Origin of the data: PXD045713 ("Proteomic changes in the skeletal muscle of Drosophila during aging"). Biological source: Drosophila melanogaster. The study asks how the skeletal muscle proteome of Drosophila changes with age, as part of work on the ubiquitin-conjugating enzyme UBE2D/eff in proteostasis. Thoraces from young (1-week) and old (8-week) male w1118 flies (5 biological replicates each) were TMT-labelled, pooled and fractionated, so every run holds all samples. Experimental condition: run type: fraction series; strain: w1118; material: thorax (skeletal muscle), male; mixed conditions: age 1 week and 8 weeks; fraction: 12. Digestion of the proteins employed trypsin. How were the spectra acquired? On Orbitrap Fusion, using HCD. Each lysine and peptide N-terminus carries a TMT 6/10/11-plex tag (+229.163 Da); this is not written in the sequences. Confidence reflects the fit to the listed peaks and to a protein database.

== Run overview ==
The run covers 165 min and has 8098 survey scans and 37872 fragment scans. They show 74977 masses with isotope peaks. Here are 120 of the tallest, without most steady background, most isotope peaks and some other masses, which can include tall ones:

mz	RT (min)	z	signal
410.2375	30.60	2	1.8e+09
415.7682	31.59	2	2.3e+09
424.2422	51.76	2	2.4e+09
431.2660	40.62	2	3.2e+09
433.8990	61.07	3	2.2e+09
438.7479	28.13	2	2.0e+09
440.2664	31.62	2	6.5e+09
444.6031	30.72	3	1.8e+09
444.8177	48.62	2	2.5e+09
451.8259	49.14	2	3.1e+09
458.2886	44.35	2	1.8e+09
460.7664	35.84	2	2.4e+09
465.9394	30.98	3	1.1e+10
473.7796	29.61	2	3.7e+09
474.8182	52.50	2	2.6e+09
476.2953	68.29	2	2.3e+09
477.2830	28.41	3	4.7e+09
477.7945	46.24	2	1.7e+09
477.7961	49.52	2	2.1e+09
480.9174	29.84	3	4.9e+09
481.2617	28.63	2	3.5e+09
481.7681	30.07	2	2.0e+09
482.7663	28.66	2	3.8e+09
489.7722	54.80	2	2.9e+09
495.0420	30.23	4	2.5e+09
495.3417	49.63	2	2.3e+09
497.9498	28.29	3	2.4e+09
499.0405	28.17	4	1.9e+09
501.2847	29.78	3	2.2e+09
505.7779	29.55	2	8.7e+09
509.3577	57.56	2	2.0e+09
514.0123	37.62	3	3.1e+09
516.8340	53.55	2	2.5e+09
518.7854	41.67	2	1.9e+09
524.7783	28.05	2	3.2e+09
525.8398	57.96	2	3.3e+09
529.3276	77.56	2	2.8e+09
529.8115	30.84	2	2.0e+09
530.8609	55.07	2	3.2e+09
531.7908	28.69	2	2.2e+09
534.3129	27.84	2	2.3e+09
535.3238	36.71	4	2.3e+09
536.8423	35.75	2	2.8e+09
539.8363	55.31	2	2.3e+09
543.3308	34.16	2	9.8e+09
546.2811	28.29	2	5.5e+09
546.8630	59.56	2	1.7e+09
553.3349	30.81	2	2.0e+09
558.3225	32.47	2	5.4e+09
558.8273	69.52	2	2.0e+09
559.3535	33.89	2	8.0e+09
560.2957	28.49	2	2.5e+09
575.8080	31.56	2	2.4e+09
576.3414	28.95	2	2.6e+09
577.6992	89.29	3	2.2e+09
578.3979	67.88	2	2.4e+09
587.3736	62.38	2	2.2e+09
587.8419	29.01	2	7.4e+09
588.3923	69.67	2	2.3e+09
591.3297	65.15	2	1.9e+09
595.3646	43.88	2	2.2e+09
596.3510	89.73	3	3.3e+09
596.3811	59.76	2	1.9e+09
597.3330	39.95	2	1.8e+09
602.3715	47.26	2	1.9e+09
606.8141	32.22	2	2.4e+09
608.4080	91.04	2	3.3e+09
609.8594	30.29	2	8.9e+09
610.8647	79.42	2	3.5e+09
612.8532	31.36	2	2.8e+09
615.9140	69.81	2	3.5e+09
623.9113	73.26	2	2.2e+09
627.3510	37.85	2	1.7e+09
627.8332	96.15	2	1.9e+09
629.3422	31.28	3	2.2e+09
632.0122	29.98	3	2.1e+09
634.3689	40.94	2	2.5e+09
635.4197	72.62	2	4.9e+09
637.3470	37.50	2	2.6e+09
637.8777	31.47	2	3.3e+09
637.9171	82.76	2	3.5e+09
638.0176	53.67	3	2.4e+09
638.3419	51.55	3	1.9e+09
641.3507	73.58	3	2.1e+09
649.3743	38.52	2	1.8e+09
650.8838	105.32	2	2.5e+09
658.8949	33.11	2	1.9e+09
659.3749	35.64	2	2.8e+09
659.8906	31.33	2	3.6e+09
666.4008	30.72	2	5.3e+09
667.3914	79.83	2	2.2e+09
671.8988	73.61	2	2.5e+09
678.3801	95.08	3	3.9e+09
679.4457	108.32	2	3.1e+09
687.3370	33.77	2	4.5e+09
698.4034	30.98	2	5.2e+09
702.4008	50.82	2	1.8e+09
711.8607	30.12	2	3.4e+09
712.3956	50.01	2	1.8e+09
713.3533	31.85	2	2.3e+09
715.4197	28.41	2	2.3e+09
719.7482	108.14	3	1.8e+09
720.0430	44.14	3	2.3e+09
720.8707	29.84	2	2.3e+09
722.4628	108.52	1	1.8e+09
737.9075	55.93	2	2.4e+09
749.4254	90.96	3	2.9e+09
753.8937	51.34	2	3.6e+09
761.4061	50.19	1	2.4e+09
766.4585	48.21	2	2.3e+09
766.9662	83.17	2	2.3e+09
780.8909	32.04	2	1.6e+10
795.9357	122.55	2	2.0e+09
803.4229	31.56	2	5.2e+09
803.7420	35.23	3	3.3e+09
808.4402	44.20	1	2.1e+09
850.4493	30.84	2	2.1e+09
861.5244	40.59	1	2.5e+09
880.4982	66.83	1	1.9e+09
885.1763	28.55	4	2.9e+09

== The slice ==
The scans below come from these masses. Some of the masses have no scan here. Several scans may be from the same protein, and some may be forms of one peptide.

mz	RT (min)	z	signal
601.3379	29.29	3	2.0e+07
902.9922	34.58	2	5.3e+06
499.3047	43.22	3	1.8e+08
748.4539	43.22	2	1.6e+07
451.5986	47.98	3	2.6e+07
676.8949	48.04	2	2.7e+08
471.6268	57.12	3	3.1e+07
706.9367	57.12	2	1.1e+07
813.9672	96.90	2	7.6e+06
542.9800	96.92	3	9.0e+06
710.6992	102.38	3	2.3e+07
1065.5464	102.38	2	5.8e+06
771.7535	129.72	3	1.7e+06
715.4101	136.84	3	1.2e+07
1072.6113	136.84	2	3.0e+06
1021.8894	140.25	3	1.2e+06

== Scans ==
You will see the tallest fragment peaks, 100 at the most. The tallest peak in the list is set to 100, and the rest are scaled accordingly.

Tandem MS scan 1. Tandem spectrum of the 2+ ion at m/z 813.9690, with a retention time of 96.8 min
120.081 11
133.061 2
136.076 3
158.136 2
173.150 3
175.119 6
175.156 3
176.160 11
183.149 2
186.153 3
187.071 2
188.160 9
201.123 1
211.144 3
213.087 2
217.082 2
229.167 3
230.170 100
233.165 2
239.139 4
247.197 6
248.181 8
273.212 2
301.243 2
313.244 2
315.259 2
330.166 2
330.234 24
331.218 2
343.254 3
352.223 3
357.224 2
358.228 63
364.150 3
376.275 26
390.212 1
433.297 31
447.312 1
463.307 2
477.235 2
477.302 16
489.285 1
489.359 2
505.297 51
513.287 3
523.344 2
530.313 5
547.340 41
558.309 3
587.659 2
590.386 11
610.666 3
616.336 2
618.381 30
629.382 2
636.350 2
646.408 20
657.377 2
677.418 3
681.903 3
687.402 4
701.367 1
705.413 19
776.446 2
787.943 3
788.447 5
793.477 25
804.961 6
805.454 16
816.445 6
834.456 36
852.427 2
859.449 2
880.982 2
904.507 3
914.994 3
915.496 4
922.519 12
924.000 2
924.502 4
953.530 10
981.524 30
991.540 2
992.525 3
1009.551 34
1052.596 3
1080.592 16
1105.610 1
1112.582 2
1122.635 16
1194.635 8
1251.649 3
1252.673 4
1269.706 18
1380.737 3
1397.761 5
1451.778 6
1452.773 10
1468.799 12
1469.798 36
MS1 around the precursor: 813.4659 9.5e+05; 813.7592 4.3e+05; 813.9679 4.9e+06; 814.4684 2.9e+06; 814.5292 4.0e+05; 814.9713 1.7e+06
Proposed sequence: QFLSEFVNGK - very high
Fragment annotation:
| m/z | ion |
|---|---|
| 120.081 | immonium F |
| 201.123 | internal LS |
| 217.082 | internal SE |
| 230.170 | cleaved tag |
| 330.166 | internal LSE |
| 330.234 | a1 |
| 358.228 | b1 |
| 364.150 | internal SEF |
| 376.275 | y1 |
| 433.297 | y2 |
| 477.235 | internal FLSE |
| 477.302 | a2 |
| 505.297 | b2 |
| 530.313 | y3-NH3 |
| 547.340 | y3 |
| 590.386 | a3 |
| 618.381 | b3 |
| 629.382 | y4-NH3 |
| 646.408 | y4 |
| 677.418 | a4 |
| 687.402 | b4-H2O |
| 705.413 | b4 |
| 776.446 | y5-NH3 |
| 793.477 | y5 |
| 804.961 | precursor-H2O 2+ |
| 805.454 | precursor-NH3 2+ |
| 816.445 | b5-H2O |
| 834.456 | b5 |
| 904.507 | y6-H2O |
| 922.519 | y6 |
| 953.530 | a6 |
| 981.524 | b6 |
| 991.540 | y7-H2O |
| 992.525 | y7-NH3 |
| 1009.551 | y7 |
| 1052.596 | a7 |
| 1080.592 | b7 |
| 1105.610 | y8-NH3 |
| 1122.635 | y8 |
| 1194.635 | b8 |
| 1251.649 | b9 |
| 1252.673 | y9-NH3 |
| 1269.706 | y9 |

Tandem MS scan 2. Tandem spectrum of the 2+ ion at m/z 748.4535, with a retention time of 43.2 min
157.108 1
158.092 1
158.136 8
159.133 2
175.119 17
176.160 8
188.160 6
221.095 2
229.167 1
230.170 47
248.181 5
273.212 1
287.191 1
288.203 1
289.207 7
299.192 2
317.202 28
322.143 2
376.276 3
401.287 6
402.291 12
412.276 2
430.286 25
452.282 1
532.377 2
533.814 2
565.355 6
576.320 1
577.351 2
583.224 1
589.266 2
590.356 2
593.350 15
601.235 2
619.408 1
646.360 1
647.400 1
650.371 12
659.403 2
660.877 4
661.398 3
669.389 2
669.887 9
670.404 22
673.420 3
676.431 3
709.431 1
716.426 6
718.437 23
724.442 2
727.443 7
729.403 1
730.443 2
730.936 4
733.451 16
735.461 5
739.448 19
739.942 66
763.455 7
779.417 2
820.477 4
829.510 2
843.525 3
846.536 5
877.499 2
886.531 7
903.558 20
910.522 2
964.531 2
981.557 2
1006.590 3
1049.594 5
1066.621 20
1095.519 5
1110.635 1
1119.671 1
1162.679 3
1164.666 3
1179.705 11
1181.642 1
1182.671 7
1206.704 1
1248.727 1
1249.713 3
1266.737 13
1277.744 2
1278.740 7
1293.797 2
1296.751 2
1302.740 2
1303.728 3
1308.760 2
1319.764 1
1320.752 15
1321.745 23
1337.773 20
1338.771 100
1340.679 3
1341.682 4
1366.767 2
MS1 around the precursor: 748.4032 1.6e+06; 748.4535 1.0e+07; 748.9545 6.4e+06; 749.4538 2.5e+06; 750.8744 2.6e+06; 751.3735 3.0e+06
Proposed sequence: SLYGLGGSKR - very high
Fragment annotation:
| m/z | ion |
|---|---|
| 157.108 | y1-H2O |
| 158.092 | y1-NH3 |
| 175.119 | y1 |
| 230.170 | cleaved tag |
| 289.207 | a1 |
| 317.202 | b1 |
| 402.291 | a2 |
| 412.276 | b2-H2O |
| 430.286 | b2 |
| 452.282 | y7 2+ |
| 532.377 | y2 |
| 533.814 | y8 2+ |
| 565.355 | a3 |
| 590.356 | y9 2+ |
| 593.350 | b3 |
| 619.408 | y3 |
| 650.371 | b4 |
| 659.403 | y4-NH3 |
| 661.398 | b9 2+ |
| 676.431 | y4 |
| 716.426 | y5-NH3 |
| 733.451 | y5 |
| 735.461 | a5 |
| 739.448 | precursor-H2O 2+ |
| 739.942 | precursor-NH3 2+ |
| 763.455 | b5 |
| 820.477 | b6 |
| 829.510 | y6-NH3 |
| 846.536 | y6 |
| 877.499 | b7 |
| 886.531 | y7-NH3 |
| 903.558 | y7 |
| 964.531 | b8 |
| 1049.594 | y8-NH3 |
| 1066.621 | y8 |
| 1162.679 | y9-NH3 |
| 1179.705 | y9 |

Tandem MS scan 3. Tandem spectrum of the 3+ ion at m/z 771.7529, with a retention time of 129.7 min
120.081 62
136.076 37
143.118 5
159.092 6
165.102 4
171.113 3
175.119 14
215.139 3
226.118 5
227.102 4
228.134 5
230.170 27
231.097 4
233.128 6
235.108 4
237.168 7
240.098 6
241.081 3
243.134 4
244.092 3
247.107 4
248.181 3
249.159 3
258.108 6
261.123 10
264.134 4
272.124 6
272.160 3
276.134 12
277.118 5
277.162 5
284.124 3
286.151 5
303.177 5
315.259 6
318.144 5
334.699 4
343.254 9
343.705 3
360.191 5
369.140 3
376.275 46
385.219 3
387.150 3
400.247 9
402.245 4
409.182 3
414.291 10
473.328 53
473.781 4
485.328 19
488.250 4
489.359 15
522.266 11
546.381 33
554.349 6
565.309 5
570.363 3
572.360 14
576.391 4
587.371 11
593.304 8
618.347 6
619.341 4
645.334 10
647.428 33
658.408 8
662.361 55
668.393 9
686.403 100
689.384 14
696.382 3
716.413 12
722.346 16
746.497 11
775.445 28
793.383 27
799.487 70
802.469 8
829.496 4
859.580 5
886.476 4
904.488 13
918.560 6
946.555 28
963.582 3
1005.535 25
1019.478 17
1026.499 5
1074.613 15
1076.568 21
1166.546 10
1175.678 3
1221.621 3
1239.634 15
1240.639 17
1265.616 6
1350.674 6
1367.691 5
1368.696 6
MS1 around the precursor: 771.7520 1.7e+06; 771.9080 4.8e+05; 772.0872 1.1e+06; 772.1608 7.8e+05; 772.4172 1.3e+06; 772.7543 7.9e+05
Proposed sequence: IAASNLFQYATELPYVQR - very high
Fragment annotation:
| m/z | ion |
|---|---|
| 120.081 | immonium F |
| 136.076 | immonium Y |
| 175.119 | y1 |
| 215.139 | internal EL-CO |
| 228.134 | internal NL |
| 230.170 | cleaved tag |
| 231.097 | internal TE |
| 233.128 | internal PY-CO |
| 235.108 | internal YA |
| 243.134 | internal EL |
| 261.123 | internal PY |
| 276.134 | internal FQ |
| 286.151 | y2-NH3 |
| 303.177 | y2 |
| 315.259 | a1 |
| 343.254 | b1 |
| 360.191 | internal PYV |
| 385.219 | y3-NH3 |
| 402.245 | y3 |
| 414.291 | b2 |
| 485.328 | b3 |
| 488.250 | internal PYVQ |
| 554.349 | b4-H2O |
| 565.309 | y4 |
| 572.360 | b4 |
| 645.334 | y5-NH3 |
| 658.408 | a5 |
| 662.361 | y5 |
| 668.393 | b5-H2O |
| 686.403 | b5 |
| 775.445 | y6 |
| 799.487 | b6 |
| 886.476 | y7-H2O |
| 904.488 | y7 |
| 918.560 | a7 |
| 946.555 | b7 |
| 1005.535 | y8 |
| 1074.613 | b8 |
| 1076.568 | y9 |
| 1221.621 | y10-H2O |
| 1239.634 | y10 |
| 1240.639 | y10 13C |
| 1350.674 | y11-NH3 |
| 1367.691 | y11 |
| 1368.696 | y11 13C |

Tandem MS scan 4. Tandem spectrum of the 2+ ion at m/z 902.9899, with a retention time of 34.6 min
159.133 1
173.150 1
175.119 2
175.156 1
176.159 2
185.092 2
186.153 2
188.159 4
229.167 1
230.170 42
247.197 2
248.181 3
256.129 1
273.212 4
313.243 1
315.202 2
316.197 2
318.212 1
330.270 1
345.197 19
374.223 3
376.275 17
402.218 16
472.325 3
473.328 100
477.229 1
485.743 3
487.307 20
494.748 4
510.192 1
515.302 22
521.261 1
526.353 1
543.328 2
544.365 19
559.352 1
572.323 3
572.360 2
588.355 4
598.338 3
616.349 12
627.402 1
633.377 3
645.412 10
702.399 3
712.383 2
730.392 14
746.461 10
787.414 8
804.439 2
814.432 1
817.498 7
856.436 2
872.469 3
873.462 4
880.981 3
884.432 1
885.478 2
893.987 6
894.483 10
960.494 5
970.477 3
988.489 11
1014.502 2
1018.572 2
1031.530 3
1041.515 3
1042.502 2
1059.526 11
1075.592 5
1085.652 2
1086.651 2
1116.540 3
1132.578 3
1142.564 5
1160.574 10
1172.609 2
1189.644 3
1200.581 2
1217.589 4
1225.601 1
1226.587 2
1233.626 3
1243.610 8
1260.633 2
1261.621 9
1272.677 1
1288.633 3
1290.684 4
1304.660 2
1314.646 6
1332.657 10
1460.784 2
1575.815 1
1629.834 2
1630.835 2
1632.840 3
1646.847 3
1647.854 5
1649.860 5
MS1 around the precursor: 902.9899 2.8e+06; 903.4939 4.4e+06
Proposed sequence: DGLTNGNSATTAPK - very high
Fragment annotation:
| m/z | ion |
|---|---|
| 230.170 | cleaved tag |
| 345.197 | b1 |
| 374.223 | a2 |
| 376.275 | y1 |
| 402.218 | b2 |
| 473.328 | y2 |
| 487.307 | a3 |
| 515.302 | b3 |
| 526.353 | y3-H2O |
| 544.365 | y3 |
| 588.355 | a4 |
| 598.338 | b4-H2O |
| 616.349 | b4 |
| 627.402 | y4-H2O |
| 645.412 | y4 |
| 702.399 | a5 |
| 712.383 | b5-H2O |
| 730.392 | b5 |
| 746.461 | y5 |
| 787.414 | b6 |
| 817.498 | y6 |
| 884.432 | b7-NH3 |
| 893.987 | precursor-H2O 2+ |
| 894.483 | precursor-NH3 2+ |
| 960.494 | a8 |
| 970.477 | b8-H2O |
| 988.489 | b8 |
| 1018.572 | y8 |
| 1031.530 | a9 |
| 1041.515 | b9-H2O |
| 1042.502 | b9-NH3 |
| 1059.526 | b9 |
| 1075.592 | y9 |
| 1132.578 | a10 |
| 1142.564 | b10-H2O |
| 1160.574 | b10 |
| 1172.609 | y10-NH3 |
| 1189.644 | y10 |
| 1233.626 | a11 |
| 1243.610 | b11-H2O |
| 1261.621 | b11 |
| 1272.677 | y11-H2O |
| 1290.684 | y11 |
| 1304.660 | a12 |
| 1314.646 | b12-H2O |
| 1332.657 | b12 |
| 1460.784 | y13 |

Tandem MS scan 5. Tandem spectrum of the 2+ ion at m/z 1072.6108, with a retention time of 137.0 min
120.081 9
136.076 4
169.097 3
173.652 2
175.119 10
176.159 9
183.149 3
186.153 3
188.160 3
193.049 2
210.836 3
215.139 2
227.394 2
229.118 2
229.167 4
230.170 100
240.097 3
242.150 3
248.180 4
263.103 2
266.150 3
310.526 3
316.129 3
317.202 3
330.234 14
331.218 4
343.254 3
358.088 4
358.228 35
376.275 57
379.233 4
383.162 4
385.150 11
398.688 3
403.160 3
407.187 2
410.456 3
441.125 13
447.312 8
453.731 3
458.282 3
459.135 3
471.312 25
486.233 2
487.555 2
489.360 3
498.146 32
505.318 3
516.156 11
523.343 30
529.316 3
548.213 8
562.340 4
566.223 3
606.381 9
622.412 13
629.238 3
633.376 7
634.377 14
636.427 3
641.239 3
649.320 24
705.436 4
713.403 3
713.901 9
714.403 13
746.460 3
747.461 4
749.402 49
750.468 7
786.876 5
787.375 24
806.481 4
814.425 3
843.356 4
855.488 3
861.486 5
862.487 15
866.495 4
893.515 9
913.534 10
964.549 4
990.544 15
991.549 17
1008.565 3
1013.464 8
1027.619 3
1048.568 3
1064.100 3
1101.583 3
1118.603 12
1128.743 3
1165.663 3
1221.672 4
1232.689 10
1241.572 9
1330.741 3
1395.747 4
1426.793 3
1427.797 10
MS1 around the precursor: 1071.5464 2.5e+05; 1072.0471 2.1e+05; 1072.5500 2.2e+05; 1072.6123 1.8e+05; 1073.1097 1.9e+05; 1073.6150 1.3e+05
Proposed sequence: QLYDLQQLYQVFK - very high
Fragment annotation:
| m/z | ion |
|---|---|
| 120.081 | immonium F |
| 136.076 | immonium Y |
| 230.170 | cleaved tag |
| 330.234 | a1 |
| 358.228 | b1 |
| 376.275 | y1 |
| 471.312 | b2 |
| 523.343 | y2 |
| 606.381 | a3 |
| 622.412 | y3 |
| 634.377 | b3 |
| 749.402 | b4 |
| 750.468 | y4 |
| 862.487 | b5 |
| 913.534 | y5 |
| 990.544 | b6 |
| 991.549 | b6 13C |
| 1064.100 | precursor-NH3 2+ |
| 1101.583 | b7-NH3 |
| 1118.603 | b7 |

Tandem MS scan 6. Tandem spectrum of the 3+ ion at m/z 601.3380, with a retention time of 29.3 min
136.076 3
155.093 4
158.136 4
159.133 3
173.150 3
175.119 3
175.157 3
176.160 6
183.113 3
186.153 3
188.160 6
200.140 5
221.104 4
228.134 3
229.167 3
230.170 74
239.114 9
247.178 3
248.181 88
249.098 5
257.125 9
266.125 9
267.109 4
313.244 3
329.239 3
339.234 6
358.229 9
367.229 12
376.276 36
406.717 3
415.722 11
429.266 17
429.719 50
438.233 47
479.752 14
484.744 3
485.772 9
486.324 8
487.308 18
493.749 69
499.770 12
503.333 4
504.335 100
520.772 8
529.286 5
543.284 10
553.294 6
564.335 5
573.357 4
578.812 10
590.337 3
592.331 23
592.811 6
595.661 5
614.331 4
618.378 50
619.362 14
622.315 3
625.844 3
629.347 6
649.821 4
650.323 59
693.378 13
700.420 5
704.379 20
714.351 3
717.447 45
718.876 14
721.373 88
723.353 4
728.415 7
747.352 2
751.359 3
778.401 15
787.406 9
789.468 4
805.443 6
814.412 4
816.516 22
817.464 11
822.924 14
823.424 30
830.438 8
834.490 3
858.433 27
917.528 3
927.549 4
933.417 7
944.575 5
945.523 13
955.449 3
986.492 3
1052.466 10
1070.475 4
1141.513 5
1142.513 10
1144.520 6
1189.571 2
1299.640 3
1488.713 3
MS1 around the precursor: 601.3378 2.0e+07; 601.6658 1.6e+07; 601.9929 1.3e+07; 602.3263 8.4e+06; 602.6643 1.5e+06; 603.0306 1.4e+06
Proposed sequence: QAYEHQVVNQK - very high
Fragment annotation:
| m/z | ion |
|---|---|
| 136.076 | immonium Y |
| 200.140 | internal QV-CO |
| 228.134 | internal QV |
| 230.170 | cleaved tag |
| 239.114 | internal EH-CO |
| 249.098 | internal EH-H2O |
| 266.125 | internal HQ |
| 267.109 | internal EH |
| 358.229 | b1 |
| 376.276 | y1 |
| 429.266 | b2 |
| 429.719 | b5 2+ |
| 484.744 | b6-H2O 2+ |
| 486.324 | y2-H2O |
| 487.308 | y2-NH3 |
| 493.749 | b6 2+ |
| 504.335 | y2 |
| 543.284 | b7 2+ |
| 564.335 | a3 |
| 592.331 | b3 |
| 595.661 | precursor-NH3 3+ |
| 618.378 | y3 |
| 693.378 | a4 |
| 700.420 | y4-NH3 |
| 717.447 | y4 |
| 721.373 | b4 |
| 816.516 | y5 |
| 830.438 | a5 |
| 858.433 | b5 |
| 927.549 | y6-NH3 |
| 944.575 | y6 |
| 986.492 | b6 |

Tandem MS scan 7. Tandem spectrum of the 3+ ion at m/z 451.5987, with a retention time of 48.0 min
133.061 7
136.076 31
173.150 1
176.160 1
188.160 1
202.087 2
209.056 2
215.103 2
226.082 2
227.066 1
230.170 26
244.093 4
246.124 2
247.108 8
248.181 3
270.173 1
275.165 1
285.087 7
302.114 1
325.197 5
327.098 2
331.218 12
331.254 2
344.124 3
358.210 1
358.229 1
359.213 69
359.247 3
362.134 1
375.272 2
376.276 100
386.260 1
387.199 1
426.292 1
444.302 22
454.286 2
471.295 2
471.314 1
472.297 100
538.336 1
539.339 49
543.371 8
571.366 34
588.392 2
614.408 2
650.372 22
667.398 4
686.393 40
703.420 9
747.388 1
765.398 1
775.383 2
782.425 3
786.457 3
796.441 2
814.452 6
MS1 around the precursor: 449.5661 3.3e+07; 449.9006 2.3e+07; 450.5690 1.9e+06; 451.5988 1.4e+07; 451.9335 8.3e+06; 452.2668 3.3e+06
Proposed sequence: ELVDQYK - very high
Fragment annotation:
| m/z | ion |
|---|---|
| 136.076 | immonium Y |
| 215.103 | internal VD |
| 230.170 | cleaved tag |
| 244.093 | internal DQ |
| 270.173 | y2 2+ |
| 331.218 | a1 |
| 359.213 | b1 |
| 359.247 | y1-NH3 |
| 376.276 | y1 |
| 444.302 | a2 |
| 454.286 | b2-H2O |
| 472.297 | b2 |
| 539.339 | y2 |
| 543.371 | a3 |
| 571.366 | b3 |
| 650.372 | y3-NH3 |
| 667.398 | y3 |
| 686.393 | b4 |
| 765.398 | y4-NH3 |
| 782.425 | y4 |
| 786.457 | a5 |
| 796.441 | b5-H2O |
| 814.452 | b5 |

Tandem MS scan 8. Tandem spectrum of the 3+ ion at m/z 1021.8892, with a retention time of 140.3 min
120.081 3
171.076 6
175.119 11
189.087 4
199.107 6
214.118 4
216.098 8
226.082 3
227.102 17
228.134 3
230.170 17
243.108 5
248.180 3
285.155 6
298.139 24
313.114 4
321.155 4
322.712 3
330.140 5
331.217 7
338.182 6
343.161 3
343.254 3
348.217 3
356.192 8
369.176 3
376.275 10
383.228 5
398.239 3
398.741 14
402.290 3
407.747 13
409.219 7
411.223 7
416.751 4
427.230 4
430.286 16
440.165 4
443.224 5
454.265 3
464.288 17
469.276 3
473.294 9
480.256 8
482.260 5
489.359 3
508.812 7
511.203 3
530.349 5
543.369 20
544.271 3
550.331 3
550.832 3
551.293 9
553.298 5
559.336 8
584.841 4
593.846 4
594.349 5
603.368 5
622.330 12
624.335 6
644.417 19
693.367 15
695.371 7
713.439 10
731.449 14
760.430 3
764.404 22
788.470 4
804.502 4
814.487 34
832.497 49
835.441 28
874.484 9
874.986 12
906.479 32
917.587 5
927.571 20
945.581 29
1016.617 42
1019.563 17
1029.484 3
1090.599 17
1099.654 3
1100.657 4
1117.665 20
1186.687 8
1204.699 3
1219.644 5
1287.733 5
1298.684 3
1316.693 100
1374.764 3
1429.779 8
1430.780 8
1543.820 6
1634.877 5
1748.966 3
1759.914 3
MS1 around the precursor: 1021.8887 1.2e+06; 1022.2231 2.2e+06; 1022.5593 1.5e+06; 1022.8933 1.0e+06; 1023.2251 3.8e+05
Proposed sequence: TVLTSTIATSTSQNLPEALAAAAAAAAYR - very high
Fragment annotation:
| m/z | ion |
|---|---|
| 171.076 | internal TS-H2O |
| 175.119 | y1 |
| 189.087 | internal TS |
| 199.107 | internal PE-CO |
| 214.118 | internal AAA |
| 216.098 | internal SQ |
| 227.102 | internal PE |
| 228.134 | internal NL |
| 230.170 | cleaved tag |
| 243.108 | internal QN |
| 285.155 | internal AAAA |
| 298.139 | internal PEA |
| 321.155 | y2-NH3 |
| 330.140 | internal SQN |
| 331.217 | b1 |
| 338.182 | y2 |
| 356.192 | internal QNL |
| 402.290 | a2 |
| 409.219 | y3 |
| 411.223 | internal LPEA |
| 430.286 | b2 |
| 443.224 | internal SQNL |
| 480.256 | y4 |
| 482.260 | internal PEALA |
| 543.369 | b3 |
| 551.293 | y5 |
| 553.298 | internal PEALAA |
| 622.330 | y6 |
| 644.417 | b4 |
| 693.367 | y7 |
| 713.439 | b5-H2O |
| 731.449 | b5 |
| 764.404 | y8 |
| 804.502 | a6 |
| 814.487 | b6-H2O |
| 832.497 | b6 |
| 835.441 | y9 |
| 906.479 | y10 |
| 917.587 | a7 |
| 927.571 | b7-H2O |
| 945.581 | b7 |
| 1016.617 | b8 |
| 1019.563 | y11 |
| 1090.599 | y12 |
| 1099.654 | b9-H2O |
| 1100.657 | b9-H2O 13C |
| 1117.665 | b9 |
| 1186.687 | b10-H2O |
| 1204.699 | b10 |
| 1219.644 | y13 |
| 1287.733 | b11-H2O |
| 1298.684 | y14-H2O |
| 1316.693 | y14 |
| 1374.764 | b12-H2O |
| 1429.779 | y15 |
| 1430.780 | y15 13C |
| 1543.820 | y16 |
| 1634.877 | b14 |

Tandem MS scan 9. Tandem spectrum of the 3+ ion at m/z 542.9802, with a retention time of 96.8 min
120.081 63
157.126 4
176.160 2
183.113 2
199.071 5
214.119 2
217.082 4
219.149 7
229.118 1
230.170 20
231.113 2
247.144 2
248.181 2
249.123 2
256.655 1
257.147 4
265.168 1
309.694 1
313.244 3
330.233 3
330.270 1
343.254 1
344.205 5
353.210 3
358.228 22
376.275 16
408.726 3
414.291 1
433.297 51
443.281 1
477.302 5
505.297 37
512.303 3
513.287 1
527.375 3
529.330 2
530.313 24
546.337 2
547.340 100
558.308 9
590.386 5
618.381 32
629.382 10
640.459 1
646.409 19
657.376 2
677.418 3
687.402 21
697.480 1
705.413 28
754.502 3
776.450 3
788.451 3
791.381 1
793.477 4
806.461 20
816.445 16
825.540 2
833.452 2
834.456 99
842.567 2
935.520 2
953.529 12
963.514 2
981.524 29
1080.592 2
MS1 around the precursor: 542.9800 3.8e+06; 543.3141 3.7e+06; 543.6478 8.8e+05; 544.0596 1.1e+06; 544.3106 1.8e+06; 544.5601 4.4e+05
Same neutral mass as scan 1, at another charge and at about the same time. Shared peaks include scan 1's b5, b6, b7, y1, y2, y3, y4 and y5.
Proposed sequence: QFLSEFVNGK - very high
Fragment annotation:
| m/z | ion |
|---|---|
| 120.081 | immonium F |
| 199.071 | internal SE-H2O |
| 214.119 | internal VN |
| 217.082 | internal SE |
| 219.149 | internal FV-CO |
| 230.170 | cleaved tag |
| 247.144 | internal FV |
| 330.233 | a1 |
| 358.228 | b1 |
| 376.275 | y1 |
| 433.297 | y2 |
| 477.302 | a2 |
| 505.297 | b2 |
| 529.330 | y3-H2O |
| 530.313 | y3-NH3 |
| 547.340 | y3 |
| 590.386 | a3 |
| 618.381 | b3 |
| 629.382 | y4-NH3 |
| 646.409 | y4 |
| 677.418 | a4 |
| 687.402 | b4-H2O |
| 705.413 | b4 |
| 776.450 | y5-NH3 |
| 793.477 | y5 |
| 806.461 | a5 |
| 816.445 | b5-H2O |
| 834.456 | b5 |
| 953.529 | a6 |
| 963.514 | b6-H2O |
| 981.524 | b6 |
| 1080.592 | b7 |

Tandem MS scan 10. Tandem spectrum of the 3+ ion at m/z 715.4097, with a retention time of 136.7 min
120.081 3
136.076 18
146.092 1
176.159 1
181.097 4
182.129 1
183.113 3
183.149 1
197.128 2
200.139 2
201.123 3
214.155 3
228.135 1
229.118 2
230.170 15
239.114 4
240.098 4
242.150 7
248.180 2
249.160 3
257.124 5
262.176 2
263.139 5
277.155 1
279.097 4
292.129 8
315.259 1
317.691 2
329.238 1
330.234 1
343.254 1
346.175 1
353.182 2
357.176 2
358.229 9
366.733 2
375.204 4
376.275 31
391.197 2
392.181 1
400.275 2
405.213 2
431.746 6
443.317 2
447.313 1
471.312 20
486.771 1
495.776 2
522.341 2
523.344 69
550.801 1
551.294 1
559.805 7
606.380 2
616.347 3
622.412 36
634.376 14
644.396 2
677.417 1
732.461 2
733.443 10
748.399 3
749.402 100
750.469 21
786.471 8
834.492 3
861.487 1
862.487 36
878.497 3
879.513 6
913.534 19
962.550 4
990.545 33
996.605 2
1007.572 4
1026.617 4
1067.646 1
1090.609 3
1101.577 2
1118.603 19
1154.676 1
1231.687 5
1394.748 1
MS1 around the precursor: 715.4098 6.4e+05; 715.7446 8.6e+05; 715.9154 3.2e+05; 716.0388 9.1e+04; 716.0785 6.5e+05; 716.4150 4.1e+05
Same neutral mass as scan 5, at another charge and at about the same time. The peaks in common include that scan's b5, b6, b7, y1, y2, y3, y4 and y5.
Proposed sequence: QLYDLQQLYQVFK - very high
Fragment annotation:
| m/z | ion |
|---|---|
| 120.081 | immonium F |
| 136.076 | immonium Y |
| 200.139 | internal QV-CO |
| 201.123 | internal DL-CO |
| 214.155 | internal LQ-CO |
| 228.135 | internal QV |
| 229.118 | internal DL |
| 230.170 | cleaved tag |
| 242.150 | internal LQ |
| 249.160 | internal LY-CO |
| 257.124 | internal QQ |
| 262.176 | y2 2+ |
| 277.155 | internal LY |
| 279.097 | internal YD |
| 292.129 | internal YQ |
| 330.234 | a1 |
| 357.176 | internal DLQ |
| 358.229 | b1 |
| 375.204 | internal QVF |
| 376.275 | y1 |
| 391.197 | internal YQV |
| 392.181 | internal LYD |
| 405.213 | internal QLY |
| 443.317 | a2 |
| 471.312 | b2 |
| 523.344 | y2 |
| 606.380 | a3 |
| 622.412 | y3 |
| 634.376 | b3 |
| 732.461 | y4-H2O |
| 733.443 | y4-NH3 |
| 749.402 | b4 |
| 750.469 | y4 |
| 834.492 | a5 |
| 862.487 | b5 |
| 913.534 | y5 |
| 962.550 | a6 |
| 990.545 | b6 |
| 1026.617 | y6 |
| 1090.609 | a7 |
| 1101.577 | b7-NH3 |
| 1118.603 | b7 |
| 1154.676 | y7 |
| 1231.687 | b8 |
| 1394.748 | b9 |

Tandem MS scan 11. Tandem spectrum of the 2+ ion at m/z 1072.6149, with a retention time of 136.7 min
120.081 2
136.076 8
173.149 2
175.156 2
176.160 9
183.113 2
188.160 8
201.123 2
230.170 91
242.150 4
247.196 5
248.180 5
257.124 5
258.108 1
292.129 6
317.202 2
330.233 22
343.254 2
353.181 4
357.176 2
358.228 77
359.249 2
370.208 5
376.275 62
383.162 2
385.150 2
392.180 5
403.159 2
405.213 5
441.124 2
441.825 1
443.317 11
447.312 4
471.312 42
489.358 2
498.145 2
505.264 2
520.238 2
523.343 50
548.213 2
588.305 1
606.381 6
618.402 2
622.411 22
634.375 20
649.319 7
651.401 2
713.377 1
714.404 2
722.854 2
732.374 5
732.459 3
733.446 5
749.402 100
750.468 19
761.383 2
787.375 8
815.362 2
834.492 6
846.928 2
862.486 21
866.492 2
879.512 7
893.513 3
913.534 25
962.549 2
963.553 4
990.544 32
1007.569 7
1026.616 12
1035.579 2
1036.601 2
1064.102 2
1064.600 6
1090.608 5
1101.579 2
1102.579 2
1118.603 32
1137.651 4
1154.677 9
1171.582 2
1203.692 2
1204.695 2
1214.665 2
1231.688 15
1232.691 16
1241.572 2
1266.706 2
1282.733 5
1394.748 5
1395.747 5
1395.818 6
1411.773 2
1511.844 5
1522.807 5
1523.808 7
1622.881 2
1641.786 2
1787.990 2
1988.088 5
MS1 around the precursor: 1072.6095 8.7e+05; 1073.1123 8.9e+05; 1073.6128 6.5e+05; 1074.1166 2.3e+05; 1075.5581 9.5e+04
Same neutral mass as scan 10, in a different charge state and at about the same time. Shared peaks include scan 10's b9, y1, y2, y3, y4, y5, y6 and y7.
Proposed sequence: QLYDLQQLYQVFK - very high
Fragment annotation:
| m/z | ion |
|---|---|
| 120.081 | immonium F |
| 136.076 | immonium Y |
| 230.170 | cleaved tag |
| 242.150 | internal LQ |
| 257.124 | internal QQ |
| 292.129 | internal YQ |
| 330.233 | a1 |
| 357.176 | internal DLQ |
| 358.228 | b1 |
| 359.249 | y1-NH3 |
| 370.208 | internal LQQ |
| 376.275 | y1 |
| 392.180 | internal LYD |
| 405.213 | internal QLY |
| 443.317 | a2 |
| 471.312 | b2 |
| 505.264 | internal LYDL |
| 520.238 | internal YDLQ |
| 523.343 | y2 |
| 606.381 | a3 |
| 622.411 | y3 |
| 634.375 | b3 |
| 732.374 | b4-NH3 |
| 732.459 | y4-H2O |
| 733.446 | y4-NH3 |
| 749.402 | b4 |
| 750.468 | y4 |
| 834.492 | a5 |
| 862.486 | b5 |
| 913.534 | y5 |
| 962.549 | a6 |
| 990.544 | b6 |
| 1026.616 | y6 |
| 1064.102 | precursor-NH3 2+ |
| 1090.608 | a7 |
| 1101.579 | b7-NH3 |
| 1102.579 | b7-NH3 13C |
| 1118.603 | b7 |
| 1137.651 | y7-NH3 |
| 1154.677 | y7 |
| 1203.692 | a8 |
| 1204.695 | a8 13C |
| 1214.665 | b8-NH3 |
| 1231.688 | b8 |
| 1232.691 | b8 13C |
| 1282.733 | y8 |
| 1394.748 | b9 |
| 1395.747 | b9 13C |
| 1395.818 | y9 |
| 1522.807 | b10 |
| 1523.808 | b10 13C |

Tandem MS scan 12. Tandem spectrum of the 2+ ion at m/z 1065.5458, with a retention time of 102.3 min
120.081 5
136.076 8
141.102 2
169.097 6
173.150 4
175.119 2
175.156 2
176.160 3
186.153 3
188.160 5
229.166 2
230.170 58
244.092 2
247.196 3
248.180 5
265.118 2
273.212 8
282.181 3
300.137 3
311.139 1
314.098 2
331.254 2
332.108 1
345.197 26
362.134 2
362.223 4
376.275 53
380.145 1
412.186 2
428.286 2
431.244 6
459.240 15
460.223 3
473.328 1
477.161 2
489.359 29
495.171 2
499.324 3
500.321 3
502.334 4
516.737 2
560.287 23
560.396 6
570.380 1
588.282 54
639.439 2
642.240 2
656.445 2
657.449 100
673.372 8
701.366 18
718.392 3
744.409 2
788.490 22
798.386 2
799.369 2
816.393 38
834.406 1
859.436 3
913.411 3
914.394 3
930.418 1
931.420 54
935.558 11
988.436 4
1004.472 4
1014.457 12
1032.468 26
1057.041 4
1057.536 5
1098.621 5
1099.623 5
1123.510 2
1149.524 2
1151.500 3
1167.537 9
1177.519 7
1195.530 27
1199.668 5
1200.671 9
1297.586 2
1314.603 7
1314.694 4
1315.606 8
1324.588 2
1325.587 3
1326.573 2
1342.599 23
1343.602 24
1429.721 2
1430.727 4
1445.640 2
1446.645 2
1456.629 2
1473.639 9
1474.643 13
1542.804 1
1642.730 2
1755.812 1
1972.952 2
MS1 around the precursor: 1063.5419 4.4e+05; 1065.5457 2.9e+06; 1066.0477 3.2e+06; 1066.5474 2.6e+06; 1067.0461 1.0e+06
Proposed sequence: DNEIDDTYFMPALK - very high
Fragment annotation:
| m/z | ion |
|---|---|
| 120.081 | immonium F |
| 136.076 | immonium Y |
| 141.102 | internal PA-CO |
| 169.097 | internal PA |
| 230.170 | cleaved tag |
| 244.092 | internal NE |
| 265.118 | internal TY |
| 282.181 | internal PAL |
| 300.137 | internal MPA |
| 311.139 | internal YF |
| 314.098 | internal DDT-H2O |
| 332.108 | internal DDT |
| 345.197 | b1 |
| 362.134 | internal DTY-H2O |
| 376.275 | y1 |
| 380.145 | internal DTY |
| 412.186 | internal TYF |
| 431.244 | a2 |
| 459.240 | b2 |
| 489.359 | y2 |
| 495.171 | internal DDTY |
| 560.287 | a3 |
| 560.396 | y3 |
| 588.282 | b3 |
| 639.439 | y4-H2O |
| 657.449 | y4 |
| 673.372 | a4 |
| 701.366 | b4 |
| 788.490 | y5 |
| 798.386 | b5-H2O |
| 799.369 | b5-NH3 |
| 816.393 | b5 |
| 913.411 | b6-H2O |
| 914.394 | b6-NH3 |
| 931.420 | b6 |
| 935.558 | y6 |
| 1004.472 | a7 |
| 1014.457 | b7-H2O |
| 1032.468 | b7 |
| 1057.041 | precursor-NH3 2+ |
| 1057.536 | precursor-NH3 2+ 13C |
| 1098.621 | y7 |
| 1099.623 | y7 13C |
| 1167.537 | a8 |
| 1177.519 | b8-H2O |
| 1195.530 | b8 |
| 1199.668 | y8 |
| 1314.603 | a9 |
| 1314.694 | y9 |
| 1315.606 | a9 13C |
| 1324.588 | b9-H2O |
| 1325.587 | b9-H2O 13C |
| 1342.599 | b9 |
| 1343.602 | b9 13C |
| 1429.721 | y10 |
| 1445.640 | a10 |
| 1446.645 | a10 13C |
| 1473.639 | b10 |
| 1474.643 | b10 13C |
| 1542.804 | y11 |

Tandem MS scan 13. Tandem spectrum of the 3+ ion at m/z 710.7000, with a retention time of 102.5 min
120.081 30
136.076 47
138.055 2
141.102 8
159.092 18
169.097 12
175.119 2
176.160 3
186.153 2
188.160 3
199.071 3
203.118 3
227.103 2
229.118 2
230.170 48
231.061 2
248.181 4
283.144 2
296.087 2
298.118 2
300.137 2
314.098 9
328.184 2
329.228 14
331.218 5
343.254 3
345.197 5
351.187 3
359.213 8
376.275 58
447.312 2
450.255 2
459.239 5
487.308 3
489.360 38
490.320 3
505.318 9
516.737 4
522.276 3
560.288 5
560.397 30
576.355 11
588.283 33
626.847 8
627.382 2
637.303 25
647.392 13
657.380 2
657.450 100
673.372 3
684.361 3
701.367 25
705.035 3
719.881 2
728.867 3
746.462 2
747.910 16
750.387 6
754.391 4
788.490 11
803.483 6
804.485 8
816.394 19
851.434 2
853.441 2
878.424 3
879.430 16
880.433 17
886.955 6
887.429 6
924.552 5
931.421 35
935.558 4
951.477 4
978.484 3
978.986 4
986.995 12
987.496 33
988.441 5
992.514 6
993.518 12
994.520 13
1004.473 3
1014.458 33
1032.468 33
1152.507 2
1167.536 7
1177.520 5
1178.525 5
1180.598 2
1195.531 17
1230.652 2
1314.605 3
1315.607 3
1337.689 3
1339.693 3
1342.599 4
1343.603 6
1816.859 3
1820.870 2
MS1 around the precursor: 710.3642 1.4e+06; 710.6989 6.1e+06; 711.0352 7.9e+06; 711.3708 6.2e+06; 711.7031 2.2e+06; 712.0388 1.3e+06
The same neutral mass as scan 12, in a different charge state and at about the same time. Shared peaks include scan 12's b8, b9, y1, y2, y3, y4, y5 and y6.
Proposed sequence: DNEIDDTYFMPALK - very high
Fragment annotation:
| m/z | ion |
|---|---|
| 120.081 | immonium F |
| 136.076 | immonium Y |
| 141.102 | internal PA-CO |
| 169.097 | internal PA |
| 229.118 | internal ID |
| 230.170 | cleaved tag |
| 231.061 | internal DD |
| 300.137 | internal MPA |
| 329.228 | y4 2+ |
| 345.197 | b1 |
| 376.275 | y1 |
| 459.239 | b2 |
| 489.360 | y2 |
| 560.288 | a3 |
| 560.397 | y3 |
| 588.283 | b3 |
| 657.450 | y4 |
| 673.372 | a4 |
| 701.367 | b4 |
| 788.490 | y5 |
| 816.394 | b5 |
| 931.421 | b6 |
| 935.558 | y6 |
| 1004.473 | a7 |
| 1014.458 | b7-H2O |
| 1032.468 | b7 |
| 1167.536 | a8 |
| 1177.520 | b8-H2O |
| 1178.525 | b8-H2O 13C |
| 1195.531 | b8 |
| 1314.605 | a9 |
| 1315.607 | a9 13C |
| 1342.599 | b9 |
| 1343.603 | b9 13C |

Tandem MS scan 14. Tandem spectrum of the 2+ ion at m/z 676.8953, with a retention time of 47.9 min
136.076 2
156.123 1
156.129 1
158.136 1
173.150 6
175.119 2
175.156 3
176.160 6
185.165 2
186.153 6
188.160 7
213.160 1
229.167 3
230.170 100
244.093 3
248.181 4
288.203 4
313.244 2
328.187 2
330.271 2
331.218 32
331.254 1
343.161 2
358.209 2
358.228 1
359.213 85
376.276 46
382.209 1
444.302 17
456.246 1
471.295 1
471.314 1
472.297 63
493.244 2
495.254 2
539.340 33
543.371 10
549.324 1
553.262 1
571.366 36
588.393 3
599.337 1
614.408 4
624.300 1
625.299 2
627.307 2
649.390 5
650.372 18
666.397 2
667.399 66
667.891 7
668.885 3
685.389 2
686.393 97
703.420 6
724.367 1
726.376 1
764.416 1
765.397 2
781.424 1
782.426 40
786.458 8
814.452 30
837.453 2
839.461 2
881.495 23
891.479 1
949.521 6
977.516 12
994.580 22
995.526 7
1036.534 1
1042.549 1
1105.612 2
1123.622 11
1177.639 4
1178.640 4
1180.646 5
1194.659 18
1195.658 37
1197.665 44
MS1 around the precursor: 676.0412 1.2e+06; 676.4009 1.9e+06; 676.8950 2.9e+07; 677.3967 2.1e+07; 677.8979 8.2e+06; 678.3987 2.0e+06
The same neutral mass as scan 7, in a different charge state and at about the same time. The peaks in common include that scan's b2, b3, b4, b5, y1, y2, y3 and y4.
Proposed sequence: ELVDQYK - very high
Fragment annotation:
| m/z | ion |
|---|---|
| 136.076 | immonium Y |
| 185.165 | internal LV-CO |
| 213.160 | internal LV |
| 230.170 | cleaved tag |
| 244.093 | internal DQ |
| 328.187 | internal LVD |
| 331.218 | a1 |
| 343.161 | internal VDQ |
| 359.213 | b1 |
| 376.276 | y1 |
| 444.302 | a2 |
| 456.246 | internal LVDQ |
| 472.297 | b2 |
| 539.340 | y2 |
| 543.371 | a3 |
| 571.366 | b3 |
| 649.390 | y3-H2O |
| 650.372 | y3-NH3 |
| 667.399 | y3 |
| 667.891 | precursor-H2O 2+ |
| 686.393 | b4 |
| 764.416 | y4-H2O |
| 765.397 | y4-NH3 |
| 782.426 | y4 |
| 786.458 | a5 |
| 814.452 | b5 |
| 881.495 | y5 |
| 949.521 | a6 |
| 977.516 | b6 |
| 994.580 | y6 |

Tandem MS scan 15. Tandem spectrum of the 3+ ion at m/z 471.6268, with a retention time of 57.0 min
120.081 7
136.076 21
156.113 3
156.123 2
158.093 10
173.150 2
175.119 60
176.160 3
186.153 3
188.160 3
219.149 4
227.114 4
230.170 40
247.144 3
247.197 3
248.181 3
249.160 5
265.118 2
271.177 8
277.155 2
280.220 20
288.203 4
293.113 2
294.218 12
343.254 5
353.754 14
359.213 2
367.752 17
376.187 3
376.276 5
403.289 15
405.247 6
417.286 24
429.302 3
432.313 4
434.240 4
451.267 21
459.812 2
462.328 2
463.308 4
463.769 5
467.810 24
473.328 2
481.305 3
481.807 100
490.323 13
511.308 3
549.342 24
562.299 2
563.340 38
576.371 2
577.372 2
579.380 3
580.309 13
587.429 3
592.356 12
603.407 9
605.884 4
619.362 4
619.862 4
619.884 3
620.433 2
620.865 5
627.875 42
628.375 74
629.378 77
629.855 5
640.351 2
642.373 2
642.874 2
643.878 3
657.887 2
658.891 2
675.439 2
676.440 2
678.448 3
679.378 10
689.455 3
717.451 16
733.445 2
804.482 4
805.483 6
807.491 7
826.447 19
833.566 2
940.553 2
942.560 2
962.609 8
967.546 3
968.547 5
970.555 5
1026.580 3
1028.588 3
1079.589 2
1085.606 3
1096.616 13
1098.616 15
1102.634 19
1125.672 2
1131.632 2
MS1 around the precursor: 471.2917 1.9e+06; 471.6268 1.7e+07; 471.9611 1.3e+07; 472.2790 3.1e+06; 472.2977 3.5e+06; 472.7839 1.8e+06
Proposed sequence: KFVEYIR - very high
Fragment annotation:
| m/z | ion |
|---|---|
| 120.081 | immonium F |
| 136.076 | immonium Y |
| 158.093 | y1-NH3 |
| 175.119 | y1 |
| 230.170 | cleaved tag |
| 271.177 | y2-NH3 |
| 288.203 | y2 |
| 294.218 | b1 2+ |
| 367.752 | b2 2+ |
| 376.187 | internal FVE |
| 417.286 | b3 2+ |
| 434.240 | y3-NH3 |
| 451.267 | y3 |
| 481.807 | b4 2+ |
| 562.299 | y4-H2O |
| 563.340 | b5 2+ |
| 580.309 | y4 |
| 587.429 | b1 |
| 619.884 | b6 2+ |
| 679.378 | y5 |
| 826.447 | y6 |
| 833.566 | b3 |
| 962.609 | b4 |
| 1125.672 | b5 |

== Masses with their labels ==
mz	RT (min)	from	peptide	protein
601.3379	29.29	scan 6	QAYEHQVVNQK	HDAC4
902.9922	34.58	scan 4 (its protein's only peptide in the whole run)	DGLTNGNSATTAPK	CG43427 (rests on one peptide)
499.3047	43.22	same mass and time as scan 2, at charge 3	SLYGLGGSKR	KRT6B of Homo sapiens (or a close relative), a contaminant
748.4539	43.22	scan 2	SLYGLGGSKR	KRT6B of Homo sapiens (or a close relative), a contaminant
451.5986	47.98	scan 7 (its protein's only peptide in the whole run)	ELVDQYK	Tudor-SN (rests on one peptide)
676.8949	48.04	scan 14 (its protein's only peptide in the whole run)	ELVDQYK	Tudor-SN (rests on one peptide)
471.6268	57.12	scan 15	KFVEYIR	Cyp28d1 (or a close relative)
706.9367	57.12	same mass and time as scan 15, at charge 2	KFVEYIR	Cyp28d1 (or a close relative)
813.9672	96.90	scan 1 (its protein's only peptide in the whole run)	QFLSEFVNGK	Cytidine deaminase (Q9VLR3) (rests on one peptide)
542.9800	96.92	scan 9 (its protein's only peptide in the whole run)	QFLSEFVNGK	Cytidine deaminase (Q9VLR3) (rests on one peptide)
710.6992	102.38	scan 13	DNEIDDTYFMPALK	Cyp28d1
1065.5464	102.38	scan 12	DNEIDDTYFMPALK	Cyp28d1
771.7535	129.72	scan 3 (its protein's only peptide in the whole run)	IAASNLFQYATELPYVQR	Uncharacterized protein, isoform G (M9PHU7) (rests on one peptide)
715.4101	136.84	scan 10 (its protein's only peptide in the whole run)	QLYDLQQLYQVFK	RH51491p (Q6NR65) (rests on one peptide)
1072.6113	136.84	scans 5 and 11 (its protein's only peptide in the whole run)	QLYDLQQLYQVFK	RH51491p (Q6NR65) (rests on one peptide)
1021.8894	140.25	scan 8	TVLTSTIATSTSQNLPEALAAAAAAAAYR	HDAC4

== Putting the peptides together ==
- Scans 6 and 8: 2 peptides of histone deacetylase (HDAC4, M9PHQ2). These scans cover residues 621-631 and 683-711 of its 1269 residues.
- Scans 12, 13 and 15: 2 peptides of Probable cytochrome P450 28d1 (Cyp28d1, Q9VMT5). These scans cover residues 161-167 and 478-491 of its 502 residues. 1 of the peptides could also come from a close relative.